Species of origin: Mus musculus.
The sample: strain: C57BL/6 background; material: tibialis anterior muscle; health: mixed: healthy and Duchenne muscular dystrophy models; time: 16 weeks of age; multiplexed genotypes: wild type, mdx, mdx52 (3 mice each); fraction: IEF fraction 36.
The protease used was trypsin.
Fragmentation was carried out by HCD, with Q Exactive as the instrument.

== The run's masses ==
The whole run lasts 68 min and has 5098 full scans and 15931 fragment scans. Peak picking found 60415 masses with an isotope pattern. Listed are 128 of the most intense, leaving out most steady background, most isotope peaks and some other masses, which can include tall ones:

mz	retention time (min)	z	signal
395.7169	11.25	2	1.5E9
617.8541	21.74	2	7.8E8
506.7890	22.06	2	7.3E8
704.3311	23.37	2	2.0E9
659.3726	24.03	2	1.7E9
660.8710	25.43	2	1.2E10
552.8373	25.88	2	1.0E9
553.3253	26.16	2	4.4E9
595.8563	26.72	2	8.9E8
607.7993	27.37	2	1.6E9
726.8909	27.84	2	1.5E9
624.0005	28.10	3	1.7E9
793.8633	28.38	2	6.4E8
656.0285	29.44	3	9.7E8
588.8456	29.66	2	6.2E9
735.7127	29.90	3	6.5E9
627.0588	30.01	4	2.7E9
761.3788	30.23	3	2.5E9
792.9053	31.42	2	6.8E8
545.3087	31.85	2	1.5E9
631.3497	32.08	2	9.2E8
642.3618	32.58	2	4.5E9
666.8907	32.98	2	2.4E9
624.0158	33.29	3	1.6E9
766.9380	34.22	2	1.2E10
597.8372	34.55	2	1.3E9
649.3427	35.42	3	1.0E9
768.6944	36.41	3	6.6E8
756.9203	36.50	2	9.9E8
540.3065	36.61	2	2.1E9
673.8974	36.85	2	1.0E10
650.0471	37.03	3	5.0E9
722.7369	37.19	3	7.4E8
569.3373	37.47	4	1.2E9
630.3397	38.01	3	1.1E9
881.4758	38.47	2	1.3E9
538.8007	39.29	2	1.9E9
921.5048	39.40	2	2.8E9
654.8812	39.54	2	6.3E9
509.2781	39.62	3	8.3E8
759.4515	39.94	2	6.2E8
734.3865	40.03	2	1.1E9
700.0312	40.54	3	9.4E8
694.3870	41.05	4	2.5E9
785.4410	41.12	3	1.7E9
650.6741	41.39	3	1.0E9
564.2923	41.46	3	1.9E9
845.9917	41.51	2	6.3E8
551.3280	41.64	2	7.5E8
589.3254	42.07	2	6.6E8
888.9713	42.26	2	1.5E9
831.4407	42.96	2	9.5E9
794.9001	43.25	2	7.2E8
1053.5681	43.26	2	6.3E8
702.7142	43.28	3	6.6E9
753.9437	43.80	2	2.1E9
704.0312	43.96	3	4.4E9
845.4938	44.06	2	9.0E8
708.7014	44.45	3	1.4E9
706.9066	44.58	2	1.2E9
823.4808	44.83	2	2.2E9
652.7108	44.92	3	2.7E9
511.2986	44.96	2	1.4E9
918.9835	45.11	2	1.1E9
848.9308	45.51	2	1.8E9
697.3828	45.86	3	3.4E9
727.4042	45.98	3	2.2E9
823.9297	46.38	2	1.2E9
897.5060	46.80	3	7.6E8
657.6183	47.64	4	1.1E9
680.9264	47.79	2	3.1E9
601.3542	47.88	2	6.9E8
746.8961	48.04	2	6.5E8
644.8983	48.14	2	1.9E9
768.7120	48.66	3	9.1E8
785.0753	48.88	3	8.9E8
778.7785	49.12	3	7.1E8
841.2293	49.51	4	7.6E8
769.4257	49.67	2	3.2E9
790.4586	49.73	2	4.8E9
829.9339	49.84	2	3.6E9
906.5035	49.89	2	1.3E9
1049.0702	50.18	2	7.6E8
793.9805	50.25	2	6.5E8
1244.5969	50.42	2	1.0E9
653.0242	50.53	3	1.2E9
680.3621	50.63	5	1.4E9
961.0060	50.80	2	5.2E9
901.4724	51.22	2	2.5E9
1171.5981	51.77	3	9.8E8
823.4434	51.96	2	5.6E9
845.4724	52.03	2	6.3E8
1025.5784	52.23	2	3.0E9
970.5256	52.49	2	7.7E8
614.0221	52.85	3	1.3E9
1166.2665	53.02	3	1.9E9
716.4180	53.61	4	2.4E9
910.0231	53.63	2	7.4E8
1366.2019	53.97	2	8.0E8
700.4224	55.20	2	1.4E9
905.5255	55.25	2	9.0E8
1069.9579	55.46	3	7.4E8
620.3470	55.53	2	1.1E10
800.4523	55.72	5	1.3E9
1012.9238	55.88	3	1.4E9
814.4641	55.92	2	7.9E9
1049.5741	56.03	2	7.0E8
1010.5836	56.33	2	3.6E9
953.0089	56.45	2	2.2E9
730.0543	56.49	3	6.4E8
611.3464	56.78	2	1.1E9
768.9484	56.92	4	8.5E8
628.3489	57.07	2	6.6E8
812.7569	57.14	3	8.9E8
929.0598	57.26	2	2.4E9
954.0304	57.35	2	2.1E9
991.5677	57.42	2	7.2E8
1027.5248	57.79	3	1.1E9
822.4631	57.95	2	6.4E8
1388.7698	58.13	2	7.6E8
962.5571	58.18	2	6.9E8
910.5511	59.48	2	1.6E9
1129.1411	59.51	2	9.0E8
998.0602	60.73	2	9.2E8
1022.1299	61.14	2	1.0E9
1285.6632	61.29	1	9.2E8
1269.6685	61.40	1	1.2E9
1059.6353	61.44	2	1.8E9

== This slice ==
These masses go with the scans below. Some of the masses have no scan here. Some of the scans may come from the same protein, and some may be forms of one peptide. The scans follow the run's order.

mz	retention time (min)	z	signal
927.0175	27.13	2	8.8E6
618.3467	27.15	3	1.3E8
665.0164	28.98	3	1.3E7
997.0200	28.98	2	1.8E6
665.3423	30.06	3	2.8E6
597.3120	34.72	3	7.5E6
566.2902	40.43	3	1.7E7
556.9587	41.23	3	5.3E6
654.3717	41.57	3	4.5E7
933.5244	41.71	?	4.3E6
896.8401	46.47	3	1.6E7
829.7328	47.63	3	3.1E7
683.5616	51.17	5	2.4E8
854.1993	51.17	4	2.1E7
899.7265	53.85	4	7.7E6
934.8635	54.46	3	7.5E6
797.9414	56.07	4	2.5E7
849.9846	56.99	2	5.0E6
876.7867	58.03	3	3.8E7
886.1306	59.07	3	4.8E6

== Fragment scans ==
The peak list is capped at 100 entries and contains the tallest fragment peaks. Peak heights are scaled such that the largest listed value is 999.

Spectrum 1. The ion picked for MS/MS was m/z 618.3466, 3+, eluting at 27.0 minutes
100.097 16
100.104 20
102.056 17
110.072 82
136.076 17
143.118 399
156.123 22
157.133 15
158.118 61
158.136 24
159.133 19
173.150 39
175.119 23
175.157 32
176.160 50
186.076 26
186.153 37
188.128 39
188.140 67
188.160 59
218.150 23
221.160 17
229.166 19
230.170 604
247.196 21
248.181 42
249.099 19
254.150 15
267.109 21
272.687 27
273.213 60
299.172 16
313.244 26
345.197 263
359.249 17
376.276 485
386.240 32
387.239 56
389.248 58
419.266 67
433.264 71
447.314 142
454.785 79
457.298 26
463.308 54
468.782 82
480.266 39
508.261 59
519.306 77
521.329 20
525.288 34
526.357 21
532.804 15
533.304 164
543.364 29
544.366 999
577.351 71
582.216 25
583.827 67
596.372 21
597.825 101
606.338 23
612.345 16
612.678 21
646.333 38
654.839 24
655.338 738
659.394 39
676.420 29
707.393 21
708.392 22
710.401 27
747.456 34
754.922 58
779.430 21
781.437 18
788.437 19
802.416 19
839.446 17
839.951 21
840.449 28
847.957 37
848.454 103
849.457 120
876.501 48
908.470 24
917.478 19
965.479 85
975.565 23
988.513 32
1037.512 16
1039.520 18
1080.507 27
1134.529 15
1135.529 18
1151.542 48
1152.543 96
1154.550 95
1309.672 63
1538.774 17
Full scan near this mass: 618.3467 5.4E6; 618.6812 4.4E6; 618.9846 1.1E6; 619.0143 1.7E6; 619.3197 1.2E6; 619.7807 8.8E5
What each peak is: 376.276 (y(1) +K[TMT6plex]), 447.314 (y(2) +A), 544.366 (y(3) +P), 272.687 (y(3)^2), 659.394 (y(4) +D), 788.437 (y(5) +E), 917.478 (y(6) +E), 988.513 (y(7) +A), 754.922 (y(9)^2 +YK[TMT6plex]), 345.197 (b(1) +[TMT6plex]-D), 508.261 (b(2) +Y), 433.264 (b(3)^2 +K[TMT6plex]), 468.782 (b(4)^2 +A), 533.304 (b(5)^2 +E), 597.825 (b(6)^2 +E), 1309.672 (b(7) +D), 655.338 (b(7)^2), 359.249 (y(1)-NH3), 526.357 (y(3)-H2O), 646.333 (b(7)-H2O^2), 480.266 (a(2)), 612.345 (parent-H2O^3), 612.678 (parent-NH3^3), 521.329 (int(YK[TMT6plex])), 102.056 (Imm-E), 136.076 (Imm-Y), 230.170 (tag ion)
Plausible peptides:
- [TMT6plex]-DYK[TMT6plex]AEEDPAK[TMT6plex] | almost certain

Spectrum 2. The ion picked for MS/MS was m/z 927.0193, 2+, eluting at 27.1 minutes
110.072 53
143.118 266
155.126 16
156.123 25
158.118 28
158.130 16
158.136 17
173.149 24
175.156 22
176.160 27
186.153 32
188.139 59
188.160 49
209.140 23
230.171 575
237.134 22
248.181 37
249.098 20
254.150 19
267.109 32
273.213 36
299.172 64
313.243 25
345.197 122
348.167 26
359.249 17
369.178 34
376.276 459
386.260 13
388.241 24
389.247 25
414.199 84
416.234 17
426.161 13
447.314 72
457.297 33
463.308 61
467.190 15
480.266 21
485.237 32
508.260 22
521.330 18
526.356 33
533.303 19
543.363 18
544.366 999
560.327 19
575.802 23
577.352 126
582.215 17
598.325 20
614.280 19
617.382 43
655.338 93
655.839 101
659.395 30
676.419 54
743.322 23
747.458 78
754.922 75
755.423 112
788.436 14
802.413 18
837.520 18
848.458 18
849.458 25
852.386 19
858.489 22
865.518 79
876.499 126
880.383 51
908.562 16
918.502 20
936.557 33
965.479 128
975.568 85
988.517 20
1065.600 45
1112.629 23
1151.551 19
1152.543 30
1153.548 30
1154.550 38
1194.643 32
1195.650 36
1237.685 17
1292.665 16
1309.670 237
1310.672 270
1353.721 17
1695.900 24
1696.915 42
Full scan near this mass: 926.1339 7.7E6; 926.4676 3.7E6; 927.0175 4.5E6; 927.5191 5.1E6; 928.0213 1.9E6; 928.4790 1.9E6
Same neutral mass as scan 1, at another charge and at about the same time. The peaks in common include scan 1's b(7)^2, y(1), y(2), y(3), y(4), y(5), y(7) and y(9)^2.
What each peak is: 376.276 (y(1) +K[TMT6plex]), 447.314 (y(2) +A), 544.366 (y(3) +P), 659.395 (y(4) +D), 788.436 (y(5) +E), 988.517 (y(7) +AE), 754.922 (y(9)^2 +YK[TMT6plex]), 345.197 (b(1) +[TMT6plex]-D), 508.260 (b(2) +Y), 865.518 (b(3) +K[TMT6plex]), 936.557 (b(4) +A), 1065.600 (b(5) +E), 533.303 (b(5)^2), 1194.643 (b(6) +E), 1309.670 (b(7) +D), 655.338 (b(7)^2), 359.249 (y(1)-NH3), 526.356 (y(3)-H2O), 480.266 (a(2)), 837.520 (a(3)), 908.562 (a(4)), 918.502 (parent-NH3^2), 521.330 (int(YK[TMT6plex])), 230.171 (tag ion), 655.839 (b(7)^2 13C), 755.423 (y(9)^2 13C), 1195.650 (b(6) 13C), 1310.672 (b(7) 13C)
Plausible peptides:
- [TMT6plex]-DYK[TMT6plex]AEEDPAK[TMT6plex] | almost certain

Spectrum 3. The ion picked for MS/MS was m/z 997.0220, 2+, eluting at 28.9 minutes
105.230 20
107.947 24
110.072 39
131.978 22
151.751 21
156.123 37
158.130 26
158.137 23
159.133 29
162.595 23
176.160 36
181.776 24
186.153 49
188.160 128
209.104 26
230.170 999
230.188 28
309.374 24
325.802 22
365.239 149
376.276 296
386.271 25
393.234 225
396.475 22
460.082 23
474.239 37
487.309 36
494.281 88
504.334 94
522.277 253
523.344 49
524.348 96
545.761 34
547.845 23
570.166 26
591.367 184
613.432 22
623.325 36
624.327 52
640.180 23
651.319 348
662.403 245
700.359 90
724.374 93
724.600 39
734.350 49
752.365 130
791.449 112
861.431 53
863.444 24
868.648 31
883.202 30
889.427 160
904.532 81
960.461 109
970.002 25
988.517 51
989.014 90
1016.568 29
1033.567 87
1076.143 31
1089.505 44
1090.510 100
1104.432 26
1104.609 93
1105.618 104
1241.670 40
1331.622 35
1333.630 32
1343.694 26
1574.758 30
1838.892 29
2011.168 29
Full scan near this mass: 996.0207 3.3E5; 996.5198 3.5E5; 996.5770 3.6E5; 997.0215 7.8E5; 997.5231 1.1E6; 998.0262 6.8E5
What each peak is: 376.276 (y(1) +K[TMT6plex]), 504.334 (y(2) +Q), 591.367 (y(3) +S), 662.403 (y(4) +A), 791.449 (y(5) +E), 904.532 (y(6) +L), 1033.567 (y(7) +E), 1104.609 (y(8) +A), 1241.670 (y(9) +H), 393.234 (b(1) +[TMT6plex]-Y), 522.277 (b(2) +E), 651.319 (b(3) +E), 752.365 (b(4) +T), 889.427 (b(5) +H), 960.461 (b(6) +A), 1089.505 (b(7) +E), 1331.622 (b(9) +LE), 487.309 (y(2)-NH3), 734.350 (b(4)-H2O), 365.239 (a(1)), 494.281 (a(2)), 623.325 (a(3)), 724.374 (a(4)), 861.431 (a(5)), 209.104 (int(HA)), 110.072 (Imm-H), 230.170 (tag ion), 1105.618 (y(8) 13C)
Plausible peptides:
- [TMT6plex]-YEETHAELEASQK[TMT6plex] | almost certain

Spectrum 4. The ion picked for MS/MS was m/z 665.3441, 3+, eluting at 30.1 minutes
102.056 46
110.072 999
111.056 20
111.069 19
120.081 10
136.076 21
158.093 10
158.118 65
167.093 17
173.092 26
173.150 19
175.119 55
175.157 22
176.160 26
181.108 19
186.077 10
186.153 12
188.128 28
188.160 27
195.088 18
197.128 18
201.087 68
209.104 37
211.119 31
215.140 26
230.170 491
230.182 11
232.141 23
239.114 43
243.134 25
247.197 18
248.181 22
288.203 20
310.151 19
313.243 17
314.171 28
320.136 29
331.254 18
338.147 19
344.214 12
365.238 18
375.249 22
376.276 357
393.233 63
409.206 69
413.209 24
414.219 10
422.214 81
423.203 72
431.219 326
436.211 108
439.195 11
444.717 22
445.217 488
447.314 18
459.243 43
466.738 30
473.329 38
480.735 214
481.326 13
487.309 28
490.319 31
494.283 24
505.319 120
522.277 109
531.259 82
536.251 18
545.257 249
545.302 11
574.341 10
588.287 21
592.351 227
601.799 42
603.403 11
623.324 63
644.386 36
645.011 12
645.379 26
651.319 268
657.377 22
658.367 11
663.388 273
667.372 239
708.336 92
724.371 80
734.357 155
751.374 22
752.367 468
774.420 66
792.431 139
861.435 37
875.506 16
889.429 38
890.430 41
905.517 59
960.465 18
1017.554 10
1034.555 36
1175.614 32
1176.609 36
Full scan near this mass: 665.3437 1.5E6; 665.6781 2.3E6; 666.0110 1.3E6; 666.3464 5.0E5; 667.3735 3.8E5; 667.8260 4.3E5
Against scan 3, the neutral mass is about 0.98 Da heavier. The peaks in common include that scan's b(1), b(2), b(3), b(4), b(5), b(6) and y(1). Moved by the same mass: that scan's y(2) to 505.319, y(3) to 592.351, y(4) to 663.388, y(5) to 792.431, y(6) to 905.517.
What each peak is: 376.276 (y(1) +K[TMT6plex]), 505.319 (y(2) +Q[Deamidated]), 592.351 (y(3) +S), 663.388 (y(4) +A), 792.431 (y(5) +E), 905.517 (y(6) +L), 1034.555 (y(7) +E), 393.233 (b(1) +[TMT6plex]-Y), 522.277 (b(2) +E), 651.319 (b(3) +E), 752.367 (b(4) +T), 889.429 (b(5) +H), 445.217 (b(5)^2), 960.465 (b(6) +A), 480.735 (b(6)^2), 545.257 (b(7)^2 +E), 601.799 (b(8)^2 +L), 487.309 (y(2)-H2O), 574.341 (y(3)-H2O), 645.379 (y(4)-H2O), 774.420 (y(5)-H2O), 734.357 (b(4)-H2O), 436.211 (b(5)-H2O^2), 536.251 (b(7)-H2O^2), 365.238 (a(1)), 494.283 (a(2)), 623.324 (a(3)), 724.371 (a(4)), 861.435 (a(5)), 173.092 (int(AE-CO)), 181.108 (int(HA-CO)), 201.087 (int(AE)), 209.104 (int(HA)), 211.119 (int(TH-CO)), 215.140 (int(EL-CO)), 239.114 (int(TH)), 243.134 (int(EL)), 310.151 (int(THA)), 314.171 (int(AEL)), 320.136 (int(HAE-H2O)), 338.147 (int(HAE)), 439.195 (int(ETHA)), 102.056 (Imm-E), 110.072 (Imm-H), 136.076 (Imm-Y), 230.170 (tag ion), 890.430 (b(5) 13C)
Plausible peptides:
- [TMT6plex]-YEETHAELEASQ[Deamidated]K[TMT6plex] | almost certain

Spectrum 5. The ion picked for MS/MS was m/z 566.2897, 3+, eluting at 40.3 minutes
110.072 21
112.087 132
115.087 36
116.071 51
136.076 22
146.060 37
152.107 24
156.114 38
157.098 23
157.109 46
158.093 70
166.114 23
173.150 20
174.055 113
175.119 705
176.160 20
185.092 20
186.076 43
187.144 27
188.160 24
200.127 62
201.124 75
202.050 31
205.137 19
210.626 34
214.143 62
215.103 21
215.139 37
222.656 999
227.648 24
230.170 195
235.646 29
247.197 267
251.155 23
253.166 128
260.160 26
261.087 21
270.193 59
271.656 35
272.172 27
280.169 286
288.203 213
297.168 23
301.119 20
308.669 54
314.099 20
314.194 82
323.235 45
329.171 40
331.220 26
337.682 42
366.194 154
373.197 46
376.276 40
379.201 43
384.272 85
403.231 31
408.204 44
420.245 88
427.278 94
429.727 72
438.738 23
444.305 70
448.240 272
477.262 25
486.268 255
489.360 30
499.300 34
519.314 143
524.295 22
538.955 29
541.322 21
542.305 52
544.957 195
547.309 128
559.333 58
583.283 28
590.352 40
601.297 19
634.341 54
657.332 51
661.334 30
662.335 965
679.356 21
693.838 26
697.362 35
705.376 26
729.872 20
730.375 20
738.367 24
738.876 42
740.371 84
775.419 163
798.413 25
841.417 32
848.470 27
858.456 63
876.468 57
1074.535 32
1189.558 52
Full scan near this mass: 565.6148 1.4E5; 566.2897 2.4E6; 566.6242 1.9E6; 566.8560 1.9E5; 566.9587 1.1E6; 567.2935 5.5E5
What each peak is: 175.119 (y(1) +R), 331.220 (y(2) +R), 166.114 (y(2)^2), 444.305 (y(3) +I), 222.656 (y(3)^2), 559.333 (y(4) +D), 280.169 (y(4)^2), 337.682 (y(5)^2 +D), 448.240 (b(1) +[TMT6plex]-W[Dioxidation]), 547.309 (b(2) +V), 662.335 (b(3) +D), 775.419 (b(4) +L), 876.468 (b(5) +T), 157.109 (y(1)-H2O), 158.093 (y(1)-NH3), 314.194 (y(2)-NH3), 427.278 (y(3)-NH3), 214.143 (y(3)-NH3^2), 541.322 (y(4)-H2O), 542.305 (y(4)-NH3), 271.656 (y(4)-NH3^2), 657.332 (y(5)-NH3), 329.171 (y(5)-NH3^2), 858.456 (b(5)-H2O), 1074.535 (b(7)-CH4SO), 1189.558 (b(8)-CH4SO), 420.245 (a(1)), 519.314 (a(2)), 634.341 (a(3)), 848.470 (a(5)), 544.957 (parent-CH4SO^3), 187.144 (int(LT-CO)), 215.103 (int(VD)), 215.139 (int(LT)), 270.193 (int(IR)), 112.087 (Imm-R-NH3), 230.170 (tag ion)
Plausible peptides:
- [TMT6plex]-W[Dioxidation]VDLTM[Oxidation]DDIRR | highly likely

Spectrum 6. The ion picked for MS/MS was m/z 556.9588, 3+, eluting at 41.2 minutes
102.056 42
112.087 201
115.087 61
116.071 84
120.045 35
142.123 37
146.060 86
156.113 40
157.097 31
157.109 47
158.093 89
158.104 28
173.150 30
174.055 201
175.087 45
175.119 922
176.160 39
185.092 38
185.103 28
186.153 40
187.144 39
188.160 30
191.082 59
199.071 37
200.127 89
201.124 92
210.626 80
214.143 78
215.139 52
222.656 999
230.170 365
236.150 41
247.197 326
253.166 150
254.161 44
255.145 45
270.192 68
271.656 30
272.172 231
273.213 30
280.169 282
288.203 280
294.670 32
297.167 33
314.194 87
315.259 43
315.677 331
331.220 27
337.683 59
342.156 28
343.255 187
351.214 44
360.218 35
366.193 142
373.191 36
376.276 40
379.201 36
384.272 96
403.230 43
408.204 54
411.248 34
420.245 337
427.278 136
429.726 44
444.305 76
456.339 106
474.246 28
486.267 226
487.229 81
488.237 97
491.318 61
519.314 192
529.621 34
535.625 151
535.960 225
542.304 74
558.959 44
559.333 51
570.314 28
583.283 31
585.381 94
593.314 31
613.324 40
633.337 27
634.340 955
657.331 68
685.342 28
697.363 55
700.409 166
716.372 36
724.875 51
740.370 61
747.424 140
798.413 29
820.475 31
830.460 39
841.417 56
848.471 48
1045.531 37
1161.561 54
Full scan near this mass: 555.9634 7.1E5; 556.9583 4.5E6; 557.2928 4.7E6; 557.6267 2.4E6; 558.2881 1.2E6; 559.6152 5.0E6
Compared with scan 5, the neutral mass is about 27.99 Da lighter. Recurring here: that scan's y(1), y(2), y(3), y(3)^2, y(4), y(4)^2 and y(5)^2. Moved by the same mass: scan 5's b(1) to 420.245, b(2) to 519.314, b(3) to 634.340, b(4) to 747.424, b(5) to 848.471.
What each peak is: 175.119 (y(1) +R), 331.220 (y(2) +R), 444.305 (y(3) +I), 222.656 (y(3)^2), 559.333 (y(4) +D), 280.169 (y(4)^2), 337.683 (y(5)^2 +D), 420.245 (b(1) +[TMT6plex]-W[Trp->Kynurenin]), 519.314 (b(2) +V), 634.340 (b(3) +D), 747.424 (b(4) +L), 848.471 (b(5) +T), 157.109 (y(1)-H2O), 158.093 (y(1)-NH3), 314.194 (y(2)-NH3), 427.278 (y(3)-NH3), 214.143 (y(3)-NH3^2), 542.304 (y(4)-NH3), 271.656 (y(4)-NH3^2), 657.331 (y(5)-NH3), 830.460 (b(5)-H2O), 1161.561 (b(8)-CH4SO), 491.318 (a(2)), 820.475 (a(5)), 535.625 (parent-CH4SO^3), 187.144 (int(LT-CO)), 215.139 (int(LT)), 270.192 (int(IR)), 112.087 (Imm-R-NH3), 230.170 (tag ion), 535.960 (parent-CH4SO^3 13C)
Plausible peptides:
- [TMT6plex]-W[Trp->Kynurenin]VDLTM[Oxidation]DDIRR | highly likely

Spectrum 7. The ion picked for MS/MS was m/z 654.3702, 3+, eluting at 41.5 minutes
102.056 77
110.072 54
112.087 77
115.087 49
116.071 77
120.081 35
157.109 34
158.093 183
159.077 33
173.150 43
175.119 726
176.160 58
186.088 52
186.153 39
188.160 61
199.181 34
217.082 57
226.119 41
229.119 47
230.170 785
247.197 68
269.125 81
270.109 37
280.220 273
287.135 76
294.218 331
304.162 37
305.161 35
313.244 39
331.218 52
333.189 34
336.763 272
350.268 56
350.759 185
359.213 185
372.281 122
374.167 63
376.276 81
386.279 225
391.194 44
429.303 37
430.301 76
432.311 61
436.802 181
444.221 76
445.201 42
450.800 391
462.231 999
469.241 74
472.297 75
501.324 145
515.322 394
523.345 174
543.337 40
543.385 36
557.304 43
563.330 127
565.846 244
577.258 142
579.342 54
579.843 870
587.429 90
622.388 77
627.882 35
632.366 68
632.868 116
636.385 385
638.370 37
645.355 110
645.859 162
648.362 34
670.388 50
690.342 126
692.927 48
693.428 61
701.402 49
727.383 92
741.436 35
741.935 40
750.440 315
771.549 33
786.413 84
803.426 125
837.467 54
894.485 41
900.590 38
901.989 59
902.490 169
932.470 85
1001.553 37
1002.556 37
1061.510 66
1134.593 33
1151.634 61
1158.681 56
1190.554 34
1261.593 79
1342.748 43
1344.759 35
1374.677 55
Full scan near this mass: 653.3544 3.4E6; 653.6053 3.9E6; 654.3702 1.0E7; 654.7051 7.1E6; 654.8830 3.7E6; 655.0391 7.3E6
What each peak is: 175.119 (y(1) +R), 304.162 (y(2) +E), 391.194 (y(3) +S), 462.231 (y(4) +A), 577.258 (y(5) +D), 690.342 (y(6) +L), 803.426 (y(7) +L), 932.470 (y(8) +E), 1061.510 (y(9) +Q[Deamidated]), 1190.554 (y(10) +E), 1261.593 (y(11) +A), 1374.677 (y(12) +I), 587.429 (b(1) +[TMT6plex]-K[TMT6plex]), 294.218 (b(1)^2), 350.759 (b(2)^2 +I), 771.549 (b(3) +A), 386.279 (b(3)^2), 900.590 (b(4) +E), 450.800 (b(4)^2), 515.322 (b(5)^2 +Q[Deamidated]), 1158.681 (b(6) +E), 579.843 (b(6)^2), 636.385 (b(7)^2 +L), 692.927 (b(8)^2 +L), 750.440 (b(9)^2 +D), 157.109 (y(1)-H2O), 158.093 (y(1)-NH3), 287.135 (y(2)-NH3), 374.167 (y(3)-NH3), 444.221 (y(4)-H2O), 445.201 (y(4)-NH3), 741.436 (b(9)-H2O^2), 648.362 (parent-H2O^3), 159.077 (int(AS)), 217.082 (int(SE)), 229.119 (int(LD)), 102.056 (Imm-E), 112.087 (Imm-R-NH3), 230.170 (tag ion), 693.428 (b(8)^2 13C), 741.935 (b(9)-H2O^2 13C)
Plausible peptides:
- [TMT6plex]-K[TMT6plex]IAEQ[Deamidated]ELLDASER | almost certain

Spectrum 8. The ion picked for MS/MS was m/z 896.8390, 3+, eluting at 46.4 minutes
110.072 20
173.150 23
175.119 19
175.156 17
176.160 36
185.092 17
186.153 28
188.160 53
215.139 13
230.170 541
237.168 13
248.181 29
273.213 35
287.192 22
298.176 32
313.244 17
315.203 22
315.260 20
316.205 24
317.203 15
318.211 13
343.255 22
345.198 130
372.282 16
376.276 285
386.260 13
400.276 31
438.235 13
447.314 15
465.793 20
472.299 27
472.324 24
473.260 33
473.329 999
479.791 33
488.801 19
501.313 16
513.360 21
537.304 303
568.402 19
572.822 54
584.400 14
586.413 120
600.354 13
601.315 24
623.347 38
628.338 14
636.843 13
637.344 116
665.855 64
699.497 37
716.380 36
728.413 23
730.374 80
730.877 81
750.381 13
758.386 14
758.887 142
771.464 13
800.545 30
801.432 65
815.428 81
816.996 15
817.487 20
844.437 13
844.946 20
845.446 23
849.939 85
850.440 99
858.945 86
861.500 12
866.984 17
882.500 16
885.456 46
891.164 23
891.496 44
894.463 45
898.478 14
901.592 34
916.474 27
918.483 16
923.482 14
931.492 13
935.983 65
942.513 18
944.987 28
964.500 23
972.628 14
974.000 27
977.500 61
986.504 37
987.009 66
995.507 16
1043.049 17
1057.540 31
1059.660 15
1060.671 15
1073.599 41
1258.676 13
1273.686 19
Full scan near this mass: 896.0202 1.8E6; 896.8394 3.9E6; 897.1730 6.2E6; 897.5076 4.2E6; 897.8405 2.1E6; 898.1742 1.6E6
What each peak is: 376.276 (y(1) +K[TMT6plex]), 473.329 (y(2) +P), 237.168 (y(2)^2), 586.413 (y(3) +L), 699.497 (y(4) +L), 800.545 (y(5) +T), 901.592 (y(6) +T), 972.628 (y(7) +A), 1059.660 (y(8) +S), 345.198 (b(1) +[TMT6plex]-D), 473.260 (b(2) +Q), 601.315 (b(3) +Q), 479.791 (b(4)^2 +K[TMT6plex]), 1073.599 (b(5) +D), 537.304 (b(5)^2), 572.822 (b(6)^2 +A), 1273.686 (b(7) +E), 637.344 (b(7)^2), 665.855 (b(8)^2 +G), 730.374 (b(9)^2 +E), 758.887 (b(10)^2 +G), 815.428 (b(11)^2 +L), 858.945 (b(12)^2 +S), 894.463 (b(13)^2 +A), 944.987 (b(14)^2 +T), 995.507 (b(15)^2 +T), 568.402 (y(3)-H2O), 628.338 (b(7)-H2O^2), 750.381 (b(10)-NH3^2), 849.939 (b(12)-H2O^2), 885.456 (b(13)-H2O^2), 935.983 (b(14)-H2O^2), 986.504 (b(15)-H2O^2), 1043.049 (b(16)-H2O^2), 317.203 (a(1)), 891.164 (parent-NH3^3), 215.139 (int(TL)), 230.170 (tag ion), 730.877 (b(9)^2 13C), 850.440 (b(12)-H2O^2 13C), 891.496 (parent-NH3^3 13C), 987.009 (b(15)-H2O^2 13C), 1060.671 (y(8) 13C)
Plausible peptides:
- [TMT6plex]-DQQK[TMT6plex]DAEGEGLSATTLLPK[TMT6plex] | almost certain

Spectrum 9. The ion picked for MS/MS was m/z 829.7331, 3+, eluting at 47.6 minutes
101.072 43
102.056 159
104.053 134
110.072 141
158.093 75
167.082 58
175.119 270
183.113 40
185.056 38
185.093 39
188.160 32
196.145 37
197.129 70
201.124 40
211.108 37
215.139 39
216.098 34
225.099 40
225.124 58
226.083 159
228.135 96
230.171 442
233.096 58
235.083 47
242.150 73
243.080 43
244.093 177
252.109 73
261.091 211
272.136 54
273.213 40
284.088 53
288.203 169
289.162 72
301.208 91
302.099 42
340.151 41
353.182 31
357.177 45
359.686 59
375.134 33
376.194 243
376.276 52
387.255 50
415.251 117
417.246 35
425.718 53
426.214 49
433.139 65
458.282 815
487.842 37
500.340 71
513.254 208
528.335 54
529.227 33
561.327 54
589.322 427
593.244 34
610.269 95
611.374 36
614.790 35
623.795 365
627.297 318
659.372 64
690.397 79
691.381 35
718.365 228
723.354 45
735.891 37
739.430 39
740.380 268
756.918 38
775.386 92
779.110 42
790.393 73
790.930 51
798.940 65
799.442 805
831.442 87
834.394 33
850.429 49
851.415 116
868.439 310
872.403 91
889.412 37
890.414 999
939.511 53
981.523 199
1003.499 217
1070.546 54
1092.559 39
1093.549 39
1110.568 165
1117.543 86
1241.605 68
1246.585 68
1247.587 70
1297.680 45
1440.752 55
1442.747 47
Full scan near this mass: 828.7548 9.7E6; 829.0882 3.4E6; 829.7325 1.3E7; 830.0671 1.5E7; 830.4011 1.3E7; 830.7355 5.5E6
What each peak is: 175.119 (y(1) +R), 289.162 (y(2) +N), 376.194 (y(3) +S), 513.254 (y(4) +H), 627.297 (y(5) +N), 740.380 (y(6) +L), 868.439 (y(7) +Q), 981.523 (y(8) +I), 1110.568 (y(9) +E), 1241.605 (y(10) +M), 458.282 (b(1) +[TMT6plex]-K[Succinyl]), 589.322 (b(2) +M), 718.365 (b(3) +E), 359.686 (b(3)^2), 775.386 (b(4) +G), 890.414 (b(5) +D), 1003.499 (b(6) +L), 1117.543 (b(7) +N), 1246.585 (b(8) +E), 623.795 (b(8)^2), 158.093 (y(1)-NH3), 272.136 (y(2)-NH3), 610.269 (y(5)-NH3), 723.354 (y(6)-NH3), 850.429 (y(7)-H2O), 851.415 (y(7)-NH3), 425.718 (y(7)-H2O^2), 426.214 (y(7)-NH3^2), 1092.559 (y(9)-H2O), 1093.549 (y(9)-NH3), 790.393 (y(13)-H2O^2), 872.403 (b(5)-H2O), 614.790 (b(8)-H2O^2), 561.327 (a(2)), 216.098 (int(NE-CO)), 225.099 (int(HS)), 226.083 (int(NE-H2O)), 228.135 (int(LN)), 233.096 (int(ME-CO)), 242.150 (int(IQ)), 243.080 (int(ME-H2O)), 244.093 (int(NE)), 252.109 (int(NH)), 261.091 (int(ME)), 284.088 (int(EGD-H2O)), 302.099 (int(EGD)), 357.177 (int(LNE)), 375.134 (int(NEM)), 433.139 (int(MEGD)), 101.072 (Imm-Q), 102.056 (Imm-E), 104.053 (Imm-M), 110.072 (Imm-H), 230.171 (tag ion), 1247.587 (b(8) 13C)
Plausible peptides:
- [TMT6plex]-K[Succinyl]MEGDLNEMEIQLNHSNR | highly likely

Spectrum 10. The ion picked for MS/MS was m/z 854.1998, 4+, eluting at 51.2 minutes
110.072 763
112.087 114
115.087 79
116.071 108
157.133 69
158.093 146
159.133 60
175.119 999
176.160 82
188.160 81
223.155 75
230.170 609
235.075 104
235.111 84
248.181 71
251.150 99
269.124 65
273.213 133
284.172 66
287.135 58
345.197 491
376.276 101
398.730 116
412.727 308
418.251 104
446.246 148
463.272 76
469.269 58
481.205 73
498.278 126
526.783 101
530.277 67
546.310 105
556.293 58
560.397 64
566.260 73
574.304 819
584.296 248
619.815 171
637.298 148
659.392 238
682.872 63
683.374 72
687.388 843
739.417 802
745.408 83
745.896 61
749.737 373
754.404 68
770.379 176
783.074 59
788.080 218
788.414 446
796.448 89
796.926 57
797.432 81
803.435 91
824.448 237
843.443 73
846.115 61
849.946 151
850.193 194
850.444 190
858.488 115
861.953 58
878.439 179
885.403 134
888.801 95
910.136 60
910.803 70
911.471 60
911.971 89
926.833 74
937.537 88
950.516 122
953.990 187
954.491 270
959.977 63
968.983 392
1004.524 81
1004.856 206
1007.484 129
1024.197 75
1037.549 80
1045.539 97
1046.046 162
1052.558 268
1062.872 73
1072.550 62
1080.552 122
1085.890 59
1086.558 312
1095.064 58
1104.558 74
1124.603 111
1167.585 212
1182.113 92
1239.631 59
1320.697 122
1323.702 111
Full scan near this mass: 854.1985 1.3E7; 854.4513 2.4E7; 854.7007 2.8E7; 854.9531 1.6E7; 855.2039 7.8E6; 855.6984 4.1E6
What each peak is: 175.119 (y(1) +R), 566.260 (y(4) +M[Dioxidation]VE), 637.298 (y(5) +A), 878.439 (y(7) +QL), 1007.484 (y(8) +E), 682.872 (y(9)^2 +K[TMT6plex]), 739.417 (y(10)^2 +L), 796.926 (y(11)^2 +D), 953.990 (y(14)^2 +GQE), 749.737 (y(17)^3 +ALR), 788.080 (y(18)^3 +D), 345.197 (b(1) +[TMT6plex]-D), 446.246 (b(2) +T), 574.304 (b(3) +Q), 687.388 (b(4) +L), 824.448 (b(5) +H), 412.727 (b(5)^2), 937.537 (b(6) +L), 469.269 (b(6)^2), 1052.558 (b(7) +D), 526.783 (b(7)^2), 1167.585 (b(8) +D), 584.296 (b(8)^2), 619.815 (b(9)^2 +A), 754.404 (b(11)^2 +LR), 911.471 (b(14)^2 +GQE), 968.983 (b(15)^2 +D), 846.115 (b(18)^3 +LK[TMT6plex]E), 888.801 (b(19)^3 +Q), 1004.524 (b(22)^3 +LAM[Dioxidation]), 1037.549 (b(23)^3 +V), 1080.552 (b(24)^3 +E), 158.093 (y(1)-NH3), 287.135 (y(2)-NH3), 788.414 (y(11)-NH3^2), 556.293 (b(3)-H2O), 745.408 (b(11)-H2O^2), 745.896 (b(11)-NH3^2), 959.977 (b(15)-H2O^2), 1323.702 (b(19)-H2O^2), 418.251 (a(2)), 546.310 (a(3)), 659.392 (a(4)), 796.448 (a(5)), 849.946 (parent-NH3^4), 223.155 (int(LH-CO)), 235.075 (int(AM[Dioxidation])), 251.150 (int(LH)), 481.205 (int(HLDD)), 110.072 (Imm-H), 112.087 (Imm-R-NH3), 230.170 (tag ion), 683.374 (y(9)^2 13C), 797.432 (y(11)^2 13C), 850.193 (parent-NH3^4 13C), 850.444 (parent-NH3^4 13C2), 911.971 (b(14)^2 13C), 954.491 (y(14)^2 13C), 1004.856 (b(22)^3 13C)
Plausible peptides:
- [TMT6plex]-DTQLHLDDALRGQEDLK[TMT6plex]EQLAM[Dioxidation]VER | highly likely

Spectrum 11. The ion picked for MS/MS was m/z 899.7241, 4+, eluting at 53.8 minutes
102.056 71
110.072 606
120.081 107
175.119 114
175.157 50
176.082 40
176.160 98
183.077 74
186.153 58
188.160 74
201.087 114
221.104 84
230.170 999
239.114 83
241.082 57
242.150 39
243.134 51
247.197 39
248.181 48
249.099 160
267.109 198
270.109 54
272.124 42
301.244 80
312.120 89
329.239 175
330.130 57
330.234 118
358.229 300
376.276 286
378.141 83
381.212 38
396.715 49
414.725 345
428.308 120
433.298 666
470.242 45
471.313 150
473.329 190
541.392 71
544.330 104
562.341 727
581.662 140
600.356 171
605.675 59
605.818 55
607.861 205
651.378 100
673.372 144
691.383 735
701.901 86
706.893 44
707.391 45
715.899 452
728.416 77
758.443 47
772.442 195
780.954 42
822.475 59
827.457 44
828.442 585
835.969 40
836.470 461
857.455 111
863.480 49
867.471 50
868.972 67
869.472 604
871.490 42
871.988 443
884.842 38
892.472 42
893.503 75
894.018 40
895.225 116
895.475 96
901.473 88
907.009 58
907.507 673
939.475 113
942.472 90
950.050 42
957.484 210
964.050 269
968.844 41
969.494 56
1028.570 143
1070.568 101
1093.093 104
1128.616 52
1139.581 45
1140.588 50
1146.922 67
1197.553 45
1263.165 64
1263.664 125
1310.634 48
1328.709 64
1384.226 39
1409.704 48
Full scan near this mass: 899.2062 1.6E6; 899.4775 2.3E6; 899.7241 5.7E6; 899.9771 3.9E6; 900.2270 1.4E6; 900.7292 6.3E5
What each peak is: -
Plausible peptides: unidentified

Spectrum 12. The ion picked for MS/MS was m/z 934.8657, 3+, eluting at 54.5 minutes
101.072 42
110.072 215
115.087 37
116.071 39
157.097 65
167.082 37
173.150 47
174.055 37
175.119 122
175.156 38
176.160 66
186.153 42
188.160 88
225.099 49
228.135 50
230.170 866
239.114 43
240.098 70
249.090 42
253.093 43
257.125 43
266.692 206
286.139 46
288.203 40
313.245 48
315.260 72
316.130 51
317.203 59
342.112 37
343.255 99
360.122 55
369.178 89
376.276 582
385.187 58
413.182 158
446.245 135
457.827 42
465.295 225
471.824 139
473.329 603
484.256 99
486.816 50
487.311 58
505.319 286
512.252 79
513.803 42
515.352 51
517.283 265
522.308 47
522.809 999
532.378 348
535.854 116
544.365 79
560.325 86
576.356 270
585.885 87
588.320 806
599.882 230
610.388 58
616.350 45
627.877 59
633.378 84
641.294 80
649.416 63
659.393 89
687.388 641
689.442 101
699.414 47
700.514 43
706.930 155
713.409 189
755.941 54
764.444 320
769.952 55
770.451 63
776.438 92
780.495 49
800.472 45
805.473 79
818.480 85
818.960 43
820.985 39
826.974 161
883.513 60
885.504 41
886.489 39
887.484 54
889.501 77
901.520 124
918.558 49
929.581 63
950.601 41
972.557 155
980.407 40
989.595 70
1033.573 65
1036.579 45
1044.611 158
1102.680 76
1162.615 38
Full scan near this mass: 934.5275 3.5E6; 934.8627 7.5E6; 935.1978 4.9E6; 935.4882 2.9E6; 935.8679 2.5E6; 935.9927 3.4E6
What each peak is: 376.276 (y(1) +K[TMT6plex]), 505.319 (y(2) +E), 633.378 (y(3) +Q), 776.438 (y(4) +E[Methyl]), 1033.573 (y(7) +GSL), 1162.615 (y(8) +E), 343.255 (b(1) +[TMT6plex]-I), 700.514 (b(2) +K[TMT6plex]), 471.824 (b(4)^2 +LE), 535.854 (b(5)^2 +Q), 599.882 (b(6)^2 +Q), 649.416 (b(7)^2 +V), 706.930 (b(8)^2 +D), 764.444 (b(9)^2 +D), 820.985 (b(10)^2 +L), 885.504 (b(11)^2 +E), 487.311 (y(2)-H2O), 616.350 (y(3)-NH3), 315.260 (a(1)), 101.072 (Imm-Q), 230.170 (tag ion)
Plausible peptides:
- [TMT6plex]-IK[TMT6plex]LEQQVDDLEGSLE[Methyl]QEK[TMT6plex] | highly likely

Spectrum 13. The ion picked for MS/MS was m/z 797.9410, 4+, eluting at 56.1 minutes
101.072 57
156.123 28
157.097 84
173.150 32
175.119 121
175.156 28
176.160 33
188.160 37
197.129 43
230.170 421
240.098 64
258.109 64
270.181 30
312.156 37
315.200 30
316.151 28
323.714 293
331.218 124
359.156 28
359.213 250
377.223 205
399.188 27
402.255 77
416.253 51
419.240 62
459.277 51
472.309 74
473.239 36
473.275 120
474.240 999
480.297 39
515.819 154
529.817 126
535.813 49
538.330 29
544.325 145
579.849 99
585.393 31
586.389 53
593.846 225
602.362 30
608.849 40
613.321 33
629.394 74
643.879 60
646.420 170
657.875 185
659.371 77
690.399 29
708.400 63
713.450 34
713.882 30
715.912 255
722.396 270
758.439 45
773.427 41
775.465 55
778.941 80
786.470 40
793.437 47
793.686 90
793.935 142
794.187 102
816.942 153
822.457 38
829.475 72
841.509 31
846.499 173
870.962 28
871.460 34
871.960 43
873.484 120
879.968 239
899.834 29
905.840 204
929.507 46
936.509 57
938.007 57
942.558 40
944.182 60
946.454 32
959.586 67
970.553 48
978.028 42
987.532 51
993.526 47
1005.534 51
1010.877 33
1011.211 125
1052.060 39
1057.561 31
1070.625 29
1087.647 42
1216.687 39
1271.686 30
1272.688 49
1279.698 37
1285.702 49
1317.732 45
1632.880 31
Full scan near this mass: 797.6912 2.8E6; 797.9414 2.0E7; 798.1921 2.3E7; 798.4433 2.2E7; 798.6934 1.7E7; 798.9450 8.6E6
What each peak is: 175.119 (y(1) +R), 646.420 (y(4) +GGK[TMT6plex]), 323.714 (y(4)^2), 775.465 (y(5) +E), 846.499 (y(6) +A), 959.586 (y(7) +I), 480.297 (y(7)^2), 1087.647 (y(8) +Q), 544.325 (y(8)^2), 1216.687 (y(9) +E), 608.849 (y(9)^2), 1317.732 (y(10) +T), 659.371 (y(10)^2), 715.912 (y(11)^2 +L), 773.427 (y(12)^2 +D), 1632.880 (y(13) +S), 816.942 (y(13)^2), 873.484 (y(14)^2 +I), 938.007 (y(15)^2 +E), 905.840 (y(20)^3), 944.182 (y(21)^3 +N[Deamidated]), 359.213 (b(1) +[TMT6plex]-E), 474.240 (b(2) +N[Deamidated]), 416.253 (b(3)^2 +K[TMT6plex]), 473.275 (b(4)^2 +N), 529.817 (b(5)^2 +L), 593.846 (b(6)^2 +Q), 657.875 (b(7)^2 +Q), 722.396 (b(8)^2 +E), 778.941 (b(9)^2 +I), 822.457 (b(10)^2 +S), 879.968 (b(11)^2 +D), 936.509 (b(12)^2 +L), 629.394 (y(4)-NH3), 315.200 (y(4)-NH3^2), 758.439 (y(5)-NH3), 829.475 (y(6)-NH3), 942.558 (y(7)-NH3), 1070.625 (y(8)-NH3), 535.813 (y(8)-NH3^2), 993.526 (y(16)-NH3^2), 1057.561 (y(17)-NH3^2), 713.882 (b(8)-NH3^2), 870.962 (b(11)-H2O^2), 871.460 (b(11)-NH3^2), 978.028 (b(13)-H2O^2), 331.218 (a(1)), 793.437 (parent-H2O^4), 793.686 (parent-NH3^4), 240.098 (int(QE-H2O)), 258.109 (int(QE)), 316.151 (int(ISD)), 359.156 (int(TEQ)), 472.309 (int(K[TMT6plex]N)), 585.393 (int(K[TMT6plex]NL)), 713.450 (int(K[TMT6plex]NLQ)), 101.072 (Imm-Q), 230.170 (tag ion), 793.935 (parent-NH3^4 13C), 794.187 (parent-NH3^4 13C2), 871.960 (b(11)-NH3^2 13C)
Plausible peptides:
- [TMT6plex]-EN[Deamidated]K[TMT6plex]NLQQEISDLTEQIAEGGK[TMT6plex]R | almost certain

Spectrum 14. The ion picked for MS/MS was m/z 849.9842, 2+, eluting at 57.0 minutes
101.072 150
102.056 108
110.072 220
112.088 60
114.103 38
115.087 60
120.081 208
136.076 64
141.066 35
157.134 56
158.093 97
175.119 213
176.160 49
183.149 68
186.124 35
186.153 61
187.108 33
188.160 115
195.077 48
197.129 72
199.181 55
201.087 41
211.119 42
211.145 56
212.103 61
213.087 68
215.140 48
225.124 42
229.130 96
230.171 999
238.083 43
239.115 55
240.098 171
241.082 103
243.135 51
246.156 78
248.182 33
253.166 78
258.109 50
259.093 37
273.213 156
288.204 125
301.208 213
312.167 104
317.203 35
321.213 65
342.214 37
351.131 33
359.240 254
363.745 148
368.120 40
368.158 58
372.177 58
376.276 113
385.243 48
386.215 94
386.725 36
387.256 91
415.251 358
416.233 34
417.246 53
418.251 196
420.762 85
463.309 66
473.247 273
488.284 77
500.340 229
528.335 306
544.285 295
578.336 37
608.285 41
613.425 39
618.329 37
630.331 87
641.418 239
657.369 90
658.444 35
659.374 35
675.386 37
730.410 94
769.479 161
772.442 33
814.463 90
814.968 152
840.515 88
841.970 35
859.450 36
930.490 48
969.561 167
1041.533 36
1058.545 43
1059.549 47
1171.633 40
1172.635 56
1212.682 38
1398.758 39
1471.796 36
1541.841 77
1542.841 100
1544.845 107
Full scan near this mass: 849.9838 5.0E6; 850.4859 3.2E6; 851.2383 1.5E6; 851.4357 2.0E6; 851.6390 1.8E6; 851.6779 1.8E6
What each peak is: 246.156 (y(2) +RA), 359.240 (y(3) +L), 488.284 (y(4) +E), 730.410 (y(6) +IE), 859.450 (y(7) +E), 930.490 (y(8) +A), 1058.545 (y(9) +Q), 1171.633 (y(10) +L), 1398.758 (y(12) +NL), 301.208 (b(1) +[TMT6plex]-A), 415.251 (b(2) +N), 528.335 (b(3) +L), 641.418 (b(4) +L), 769.479 (b(5) +Q), 840.515 (b(6) +A), 969.561 (b(7) +E), 229.130 (y(2)-NH3), 342.214 (y(3)-NH3), 273.213 (a(1)), 387.256 (a(2)), 500.340 (a(3)), 613.425 (a(4)), 372.177 (int(EIE)), 101.072 (Imm-Q), 102.056 (Imm-E), 112.088 (Imm-R-NH3), 230.171 (tag ion), 1059.549 (y(9) 13C), 1172.635 (y(10) 13C)
Plausible peptides:
- [TMT6plex]-ANLLQAEIEELRA | almost certain

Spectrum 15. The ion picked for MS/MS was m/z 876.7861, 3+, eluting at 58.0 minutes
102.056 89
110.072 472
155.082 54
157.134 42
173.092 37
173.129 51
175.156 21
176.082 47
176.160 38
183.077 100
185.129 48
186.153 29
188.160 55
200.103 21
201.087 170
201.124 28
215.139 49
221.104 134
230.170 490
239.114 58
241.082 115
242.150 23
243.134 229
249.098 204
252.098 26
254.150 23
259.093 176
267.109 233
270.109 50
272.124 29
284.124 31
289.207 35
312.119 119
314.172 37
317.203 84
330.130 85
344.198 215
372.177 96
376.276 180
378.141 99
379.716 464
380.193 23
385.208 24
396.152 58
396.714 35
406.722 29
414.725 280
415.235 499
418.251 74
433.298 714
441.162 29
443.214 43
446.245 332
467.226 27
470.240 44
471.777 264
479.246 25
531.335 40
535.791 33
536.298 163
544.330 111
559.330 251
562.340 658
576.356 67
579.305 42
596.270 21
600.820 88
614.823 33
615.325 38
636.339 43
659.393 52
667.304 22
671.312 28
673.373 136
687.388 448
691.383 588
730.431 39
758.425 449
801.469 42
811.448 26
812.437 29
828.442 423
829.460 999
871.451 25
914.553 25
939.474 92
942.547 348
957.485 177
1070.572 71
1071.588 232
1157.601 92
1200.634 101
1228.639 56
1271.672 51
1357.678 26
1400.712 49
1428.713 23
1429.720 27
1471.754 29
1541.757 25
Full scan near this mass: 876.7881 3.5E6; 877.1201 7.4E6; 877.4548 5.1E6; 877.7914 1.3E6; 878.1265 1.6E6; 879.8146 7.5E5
What each peak is: 376.276 (y(1) +K[TMT6plex]), 433.298 (y(2) +G), 562.340 (y(3) +E), 691.383 (y(4) +E), 828.442 (y(5) +H), 414.725 (y(5)^2), 957.485 (y(6) +E), 479.246 (y(6)^2), 1070.572 (y(7) +L), 535.791 (y(7)^2), 1157.601 (y(8) +S), 579.305 (y(8)^2), 1228.639 (y(9) +A), 614.823 (y(9)^2), 1357.678 (y(10) +E), 1428.713 (y(11) +A), 317.203 (b(1) +[TMT6plex]-S), 446.245 (b(2) +E), 559.330 (b(3) +L), 687.388 (b(4) +Q), 758.425 (b(5) +A), 829.460 (b(6) +A), 942.547 (b(7) +L), 1071.588 (b(8) +E), 1200.634 (b(9) +E), 1271.672 (b(10) +A), 1400.712 (b(11) +E), 1471.754 (b(12) +A), 544.330 (y(3)-H2O), 673.373 (y(4)-H2O), 939.474 (y(6)-H2O), 470.240 (y(6)-H2O^2), 811.448 (b(6)-H2O), 812.437 (b(6)-NH3), 1541.757 (b(13)-NH3), 289.207 (a(1)), 418.251 (a(2)), 531.335 (a(3)), 659.393 (a(4)), 730.431 (a(5)), 801.469 (a(6)), 914.553 (a(7)), 157.134 (int(AL-CO)), 173.092 (int(EA-CO)), 173.129 (int(SL-CO)), 183.077 (int(EA-H2O)), 185.129 (int(AL)), 200.103 (int(QA)), 201.087 (int(EA)), 201.124 (int(SL)), 215.139 (int(EL-CO)), 239.114 (int(EH-CO)), 241.082 (int(EE-H2O)), 242.150 (int(LQ)), 243.134 (int(EL)), 249.098 (int(EH-H2O)), 259.093 (int(EE)), 267.109 (int(EH)), 272.124 (int(AEA)), 312.119 (int(EEA-H2O)), 314.172 (int(ALE)), 330.130 (int(EEA)), 372.177 (int(LEE)), 378.141 (int(EHE-H2O)), 380.193 (int(LEH)), 385.208 (int(AALE)), 396.152 (int(EHE)), 443.214 (int(ALEE)), 467.226 (int(SLEH)), 102.056 (Imm-E), 110.072 (Imm-H), 230.170 (tag ion), 615.325 (y(9)^2 13C), 1429.720 (y(11) 13C)
Plausible peptides:
- [TMT6plex]-SELQAALEEAEASLEHEEGK[TMT6plex] | almost certain

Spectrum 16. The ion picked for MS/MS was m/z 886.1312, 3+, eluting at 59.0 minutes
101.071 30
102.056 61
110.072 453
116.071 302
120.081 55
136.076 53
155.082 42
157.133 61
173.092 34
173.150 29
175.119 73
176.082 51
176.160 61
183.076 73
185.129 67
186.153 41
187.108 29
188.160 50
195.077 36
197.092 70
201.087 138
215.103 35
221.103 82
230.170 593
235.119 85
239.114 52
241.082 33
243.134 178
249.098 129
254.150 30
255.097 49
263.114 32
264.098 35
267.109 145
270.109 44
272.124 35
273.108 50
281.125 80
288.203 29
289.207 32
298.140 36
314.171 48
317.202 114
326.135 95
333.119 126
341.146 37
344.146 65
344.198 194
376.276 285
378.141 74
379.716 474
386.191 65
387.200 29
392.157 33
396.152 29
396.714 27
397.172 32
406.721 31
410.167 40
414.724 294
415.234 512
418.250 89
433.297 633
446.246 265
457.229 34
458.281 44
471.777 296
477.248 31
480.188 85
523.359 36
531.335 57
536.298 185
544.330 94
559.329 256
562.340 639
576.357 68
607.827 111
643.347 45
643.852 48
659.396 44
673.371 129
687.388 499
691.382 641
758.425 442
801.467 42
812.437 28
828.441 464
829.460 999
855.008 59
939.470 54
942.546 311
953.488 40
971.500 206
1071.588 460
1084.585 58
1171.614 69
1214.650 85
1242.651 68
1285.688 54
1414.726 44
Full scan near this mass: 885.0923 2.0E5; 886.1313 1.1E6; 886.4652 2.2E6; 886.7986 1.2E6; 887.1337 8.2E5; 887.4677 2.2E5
Compared with scan 15, this peptide measures about 28.04 Da heavier. Recurring here: that scan's b(7), b(8), y(1), y(2), y(3), y(4), y(5) and y(5)^2.
What each peak is: 376.276 (y(1) +K[TMT6plex]), 433.297 (y(2) +G), 562.340 (y(3) +E), 691.382 (y(4) +E), 828.441 (y(5) +H), 414.724 (y(5)^2), 971.500 (y(6) +E[Methyl]), 1084.585 (y(7) +L), 1171.614 (y(8) +S), 1242.651 (y(9) +A), 317.202 (b(1) +[TMT6plex]-S), 446.246 (b(2) +E), 559.329 (b(3) +L), 687.388 (b(4) +Q), 758.425 (b(5) +A), 829.460 (b(6) +A), 942.546 (b(7) +L), 1071.588 (b(8) +E), 1214.650 (b(9) +E[Methyl]), 1285.688 (b(10) +A), 1414.726 (b(11) +E), 544.330 (y(3)-H2O), 673.371 (y(4)-H2O), 953.488 (y(6)-H2O), 477.248 (y(6)-H2O^2), 812.437 (b(6)-NH3), 289.207 (a(1)), 418.250 (a(2)), 531.335 (a(3)), 659.396 (a(4)), 801.467 (a(6)), 157.133 (int(AL-CO)), 173.092 (int(AE-CO)), 183.076 (int(AE-H2O)), 185.129 (int(AL)), 187.108 (int(E[Methyl]A-CO)), 197.092 (int(E[Methyl]A-H2O)), 201.087 (int(AE)), 215.103 (int(E[Methyl]A)), 239.114 (int(HE-CO)), 243.134 (int(EL)), 249.098 (int(HE-H2O)), 255.097 (int(EE[Methyl]-H2O)), 263.114 (int(E[Methyl]H-H2O)), 267.109 (int(HE)), 272.124 (int(AEA)), 273.108 (int(EE[Methyl])), 281.125 (int(E[Methyl]H)), 314.171 (int(ALE)), 326.135 (int(EE[Methyl]A-H2O)), 344.146 (int(EE[Methyl]A)), 378.141 (int(HEE-H2O)), 386.191 (int(LEE[Methyl])), 392.157 (int(E[Methyl]HE-H2O)), 396.152 (int(HEE)), 410.167 (int(E[Methyl]HE)), 457.229 (int(ALEE[Methyl])), 101.071 (Imm-Q), 102.056 (Imm-E), 110.072 (Imm-H), 230.170 (tag ion)
Plausible peptides:
- [TMT6plex]-SELQAALEE[Methyl]AEASLE[Methyl]HEEGK[TMT6plex] | highly likely

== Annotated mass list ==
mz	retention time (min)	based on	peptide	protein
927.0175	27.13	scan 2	[TMT6plex]-DYK[TMT6plex]AEEDPAK[TMT6plex]	Pitpna
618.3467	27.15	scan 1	[TMT6plex]-DYK[TMT6plex]AEEDPAK[TMT6plex]	Pitpna
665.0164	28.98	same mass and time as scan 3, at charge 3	[TMT6plex]-YEETHAELEASQK[TMT6plex]	Myh1 (or a close relative)
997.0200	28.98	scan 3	[TMT6plex]-YEETHAELEASQK[TMT6plex]	Myh1 (or a close relative)
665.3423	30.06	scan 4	[TMT6plex]-YEETHAELEASQ[Deamidated]K[TMT6plex]	Myh1 (or a close relative)
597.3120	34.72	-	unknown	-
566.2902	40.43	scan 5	[TMT6plex]-W[Dioxidation]VDLTM[Oxidation]DDIRR	Pitpna
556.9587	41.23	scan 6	[TMT6plex]-W[Trp->Kynurenin]VDLTM[Oxidation]DDIRR	Pitpna
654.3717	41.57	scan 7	[TMT6plex]-K[TMT6plex]IAEQ[Deamidated]ELLDASER	Myh1 (or a close relative)
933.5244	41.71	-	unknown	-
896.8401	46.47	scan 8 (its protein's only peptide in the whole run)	[TMT6plex]-DQQK[TMT6plex]DAEGEGLSATTLLPK[TMT6plex]	Rabac1 (rests on one peptide)
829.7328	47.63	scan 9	[TMT6plex]-K[Succinyl]MEGDLNEMEIQLNHSNR	Myh1 (or a close relative)
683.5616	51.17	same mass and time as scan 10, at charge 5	[TMT6plex]-DTQLHLDDALRGQEDLK[TMT6plex]EQLAM[Dioxidation]VER	Myh1 (or a close relative)
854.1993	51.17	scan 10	[TMT6plex]-DTQLHLDDALRGQEDLK[TMT6plex]EQLAM[Dioxidation]VER	Myh1 (or a close relative)
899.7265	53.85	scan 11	unknown	-
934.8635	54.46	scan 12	[TMT6plex]-IK[TMT6plex]LEQQVDDLEGSLE[Methyl]QEK[TMT6plex]	Myh1 (or a close relative)
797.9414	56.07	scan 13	[TMT6plex]-EN[Deamidated]K[TMT6plex]NLQQEISDLTEQIAEGGK[TMT6plex]R	Myh1 (or a close relative)
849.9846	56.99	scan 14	[TMT6plex]-ANLLQAEIEELRA	Myh1 (or a close relative)
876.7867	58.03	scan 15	[TMT6plex]-SELQAALEEAEASLEHEEGK[TMT6plex]	Myh1
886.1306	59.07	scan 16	[TMT6plex]-SELQAALEE[Methyl]AEASLE[Methyl]HEEGK[TMT6plex]	Myh1

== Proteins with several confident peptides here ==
- Scans 1, 2, 5 and 6: 2 peptides of Phosphatidylinositol transfer protein alpha isoform (Pitpna, P53810). These scans cover residues 154-163 and 236-246 of its 271 residues.
- Scans 3, 4, 7, 9, 10, 12, 13, 14, 15 and 16: 8 peptides of Myosin-1 (Myh1, Q5SX40). These scans cover residues 1032-1049, 1467-1479, 1508-1529, 1545-1564, 1624-1641, 1659-1683, 1685-1697 and 1707-1719 of its 1942 residues. 7 of the peptides could also come from a close relative.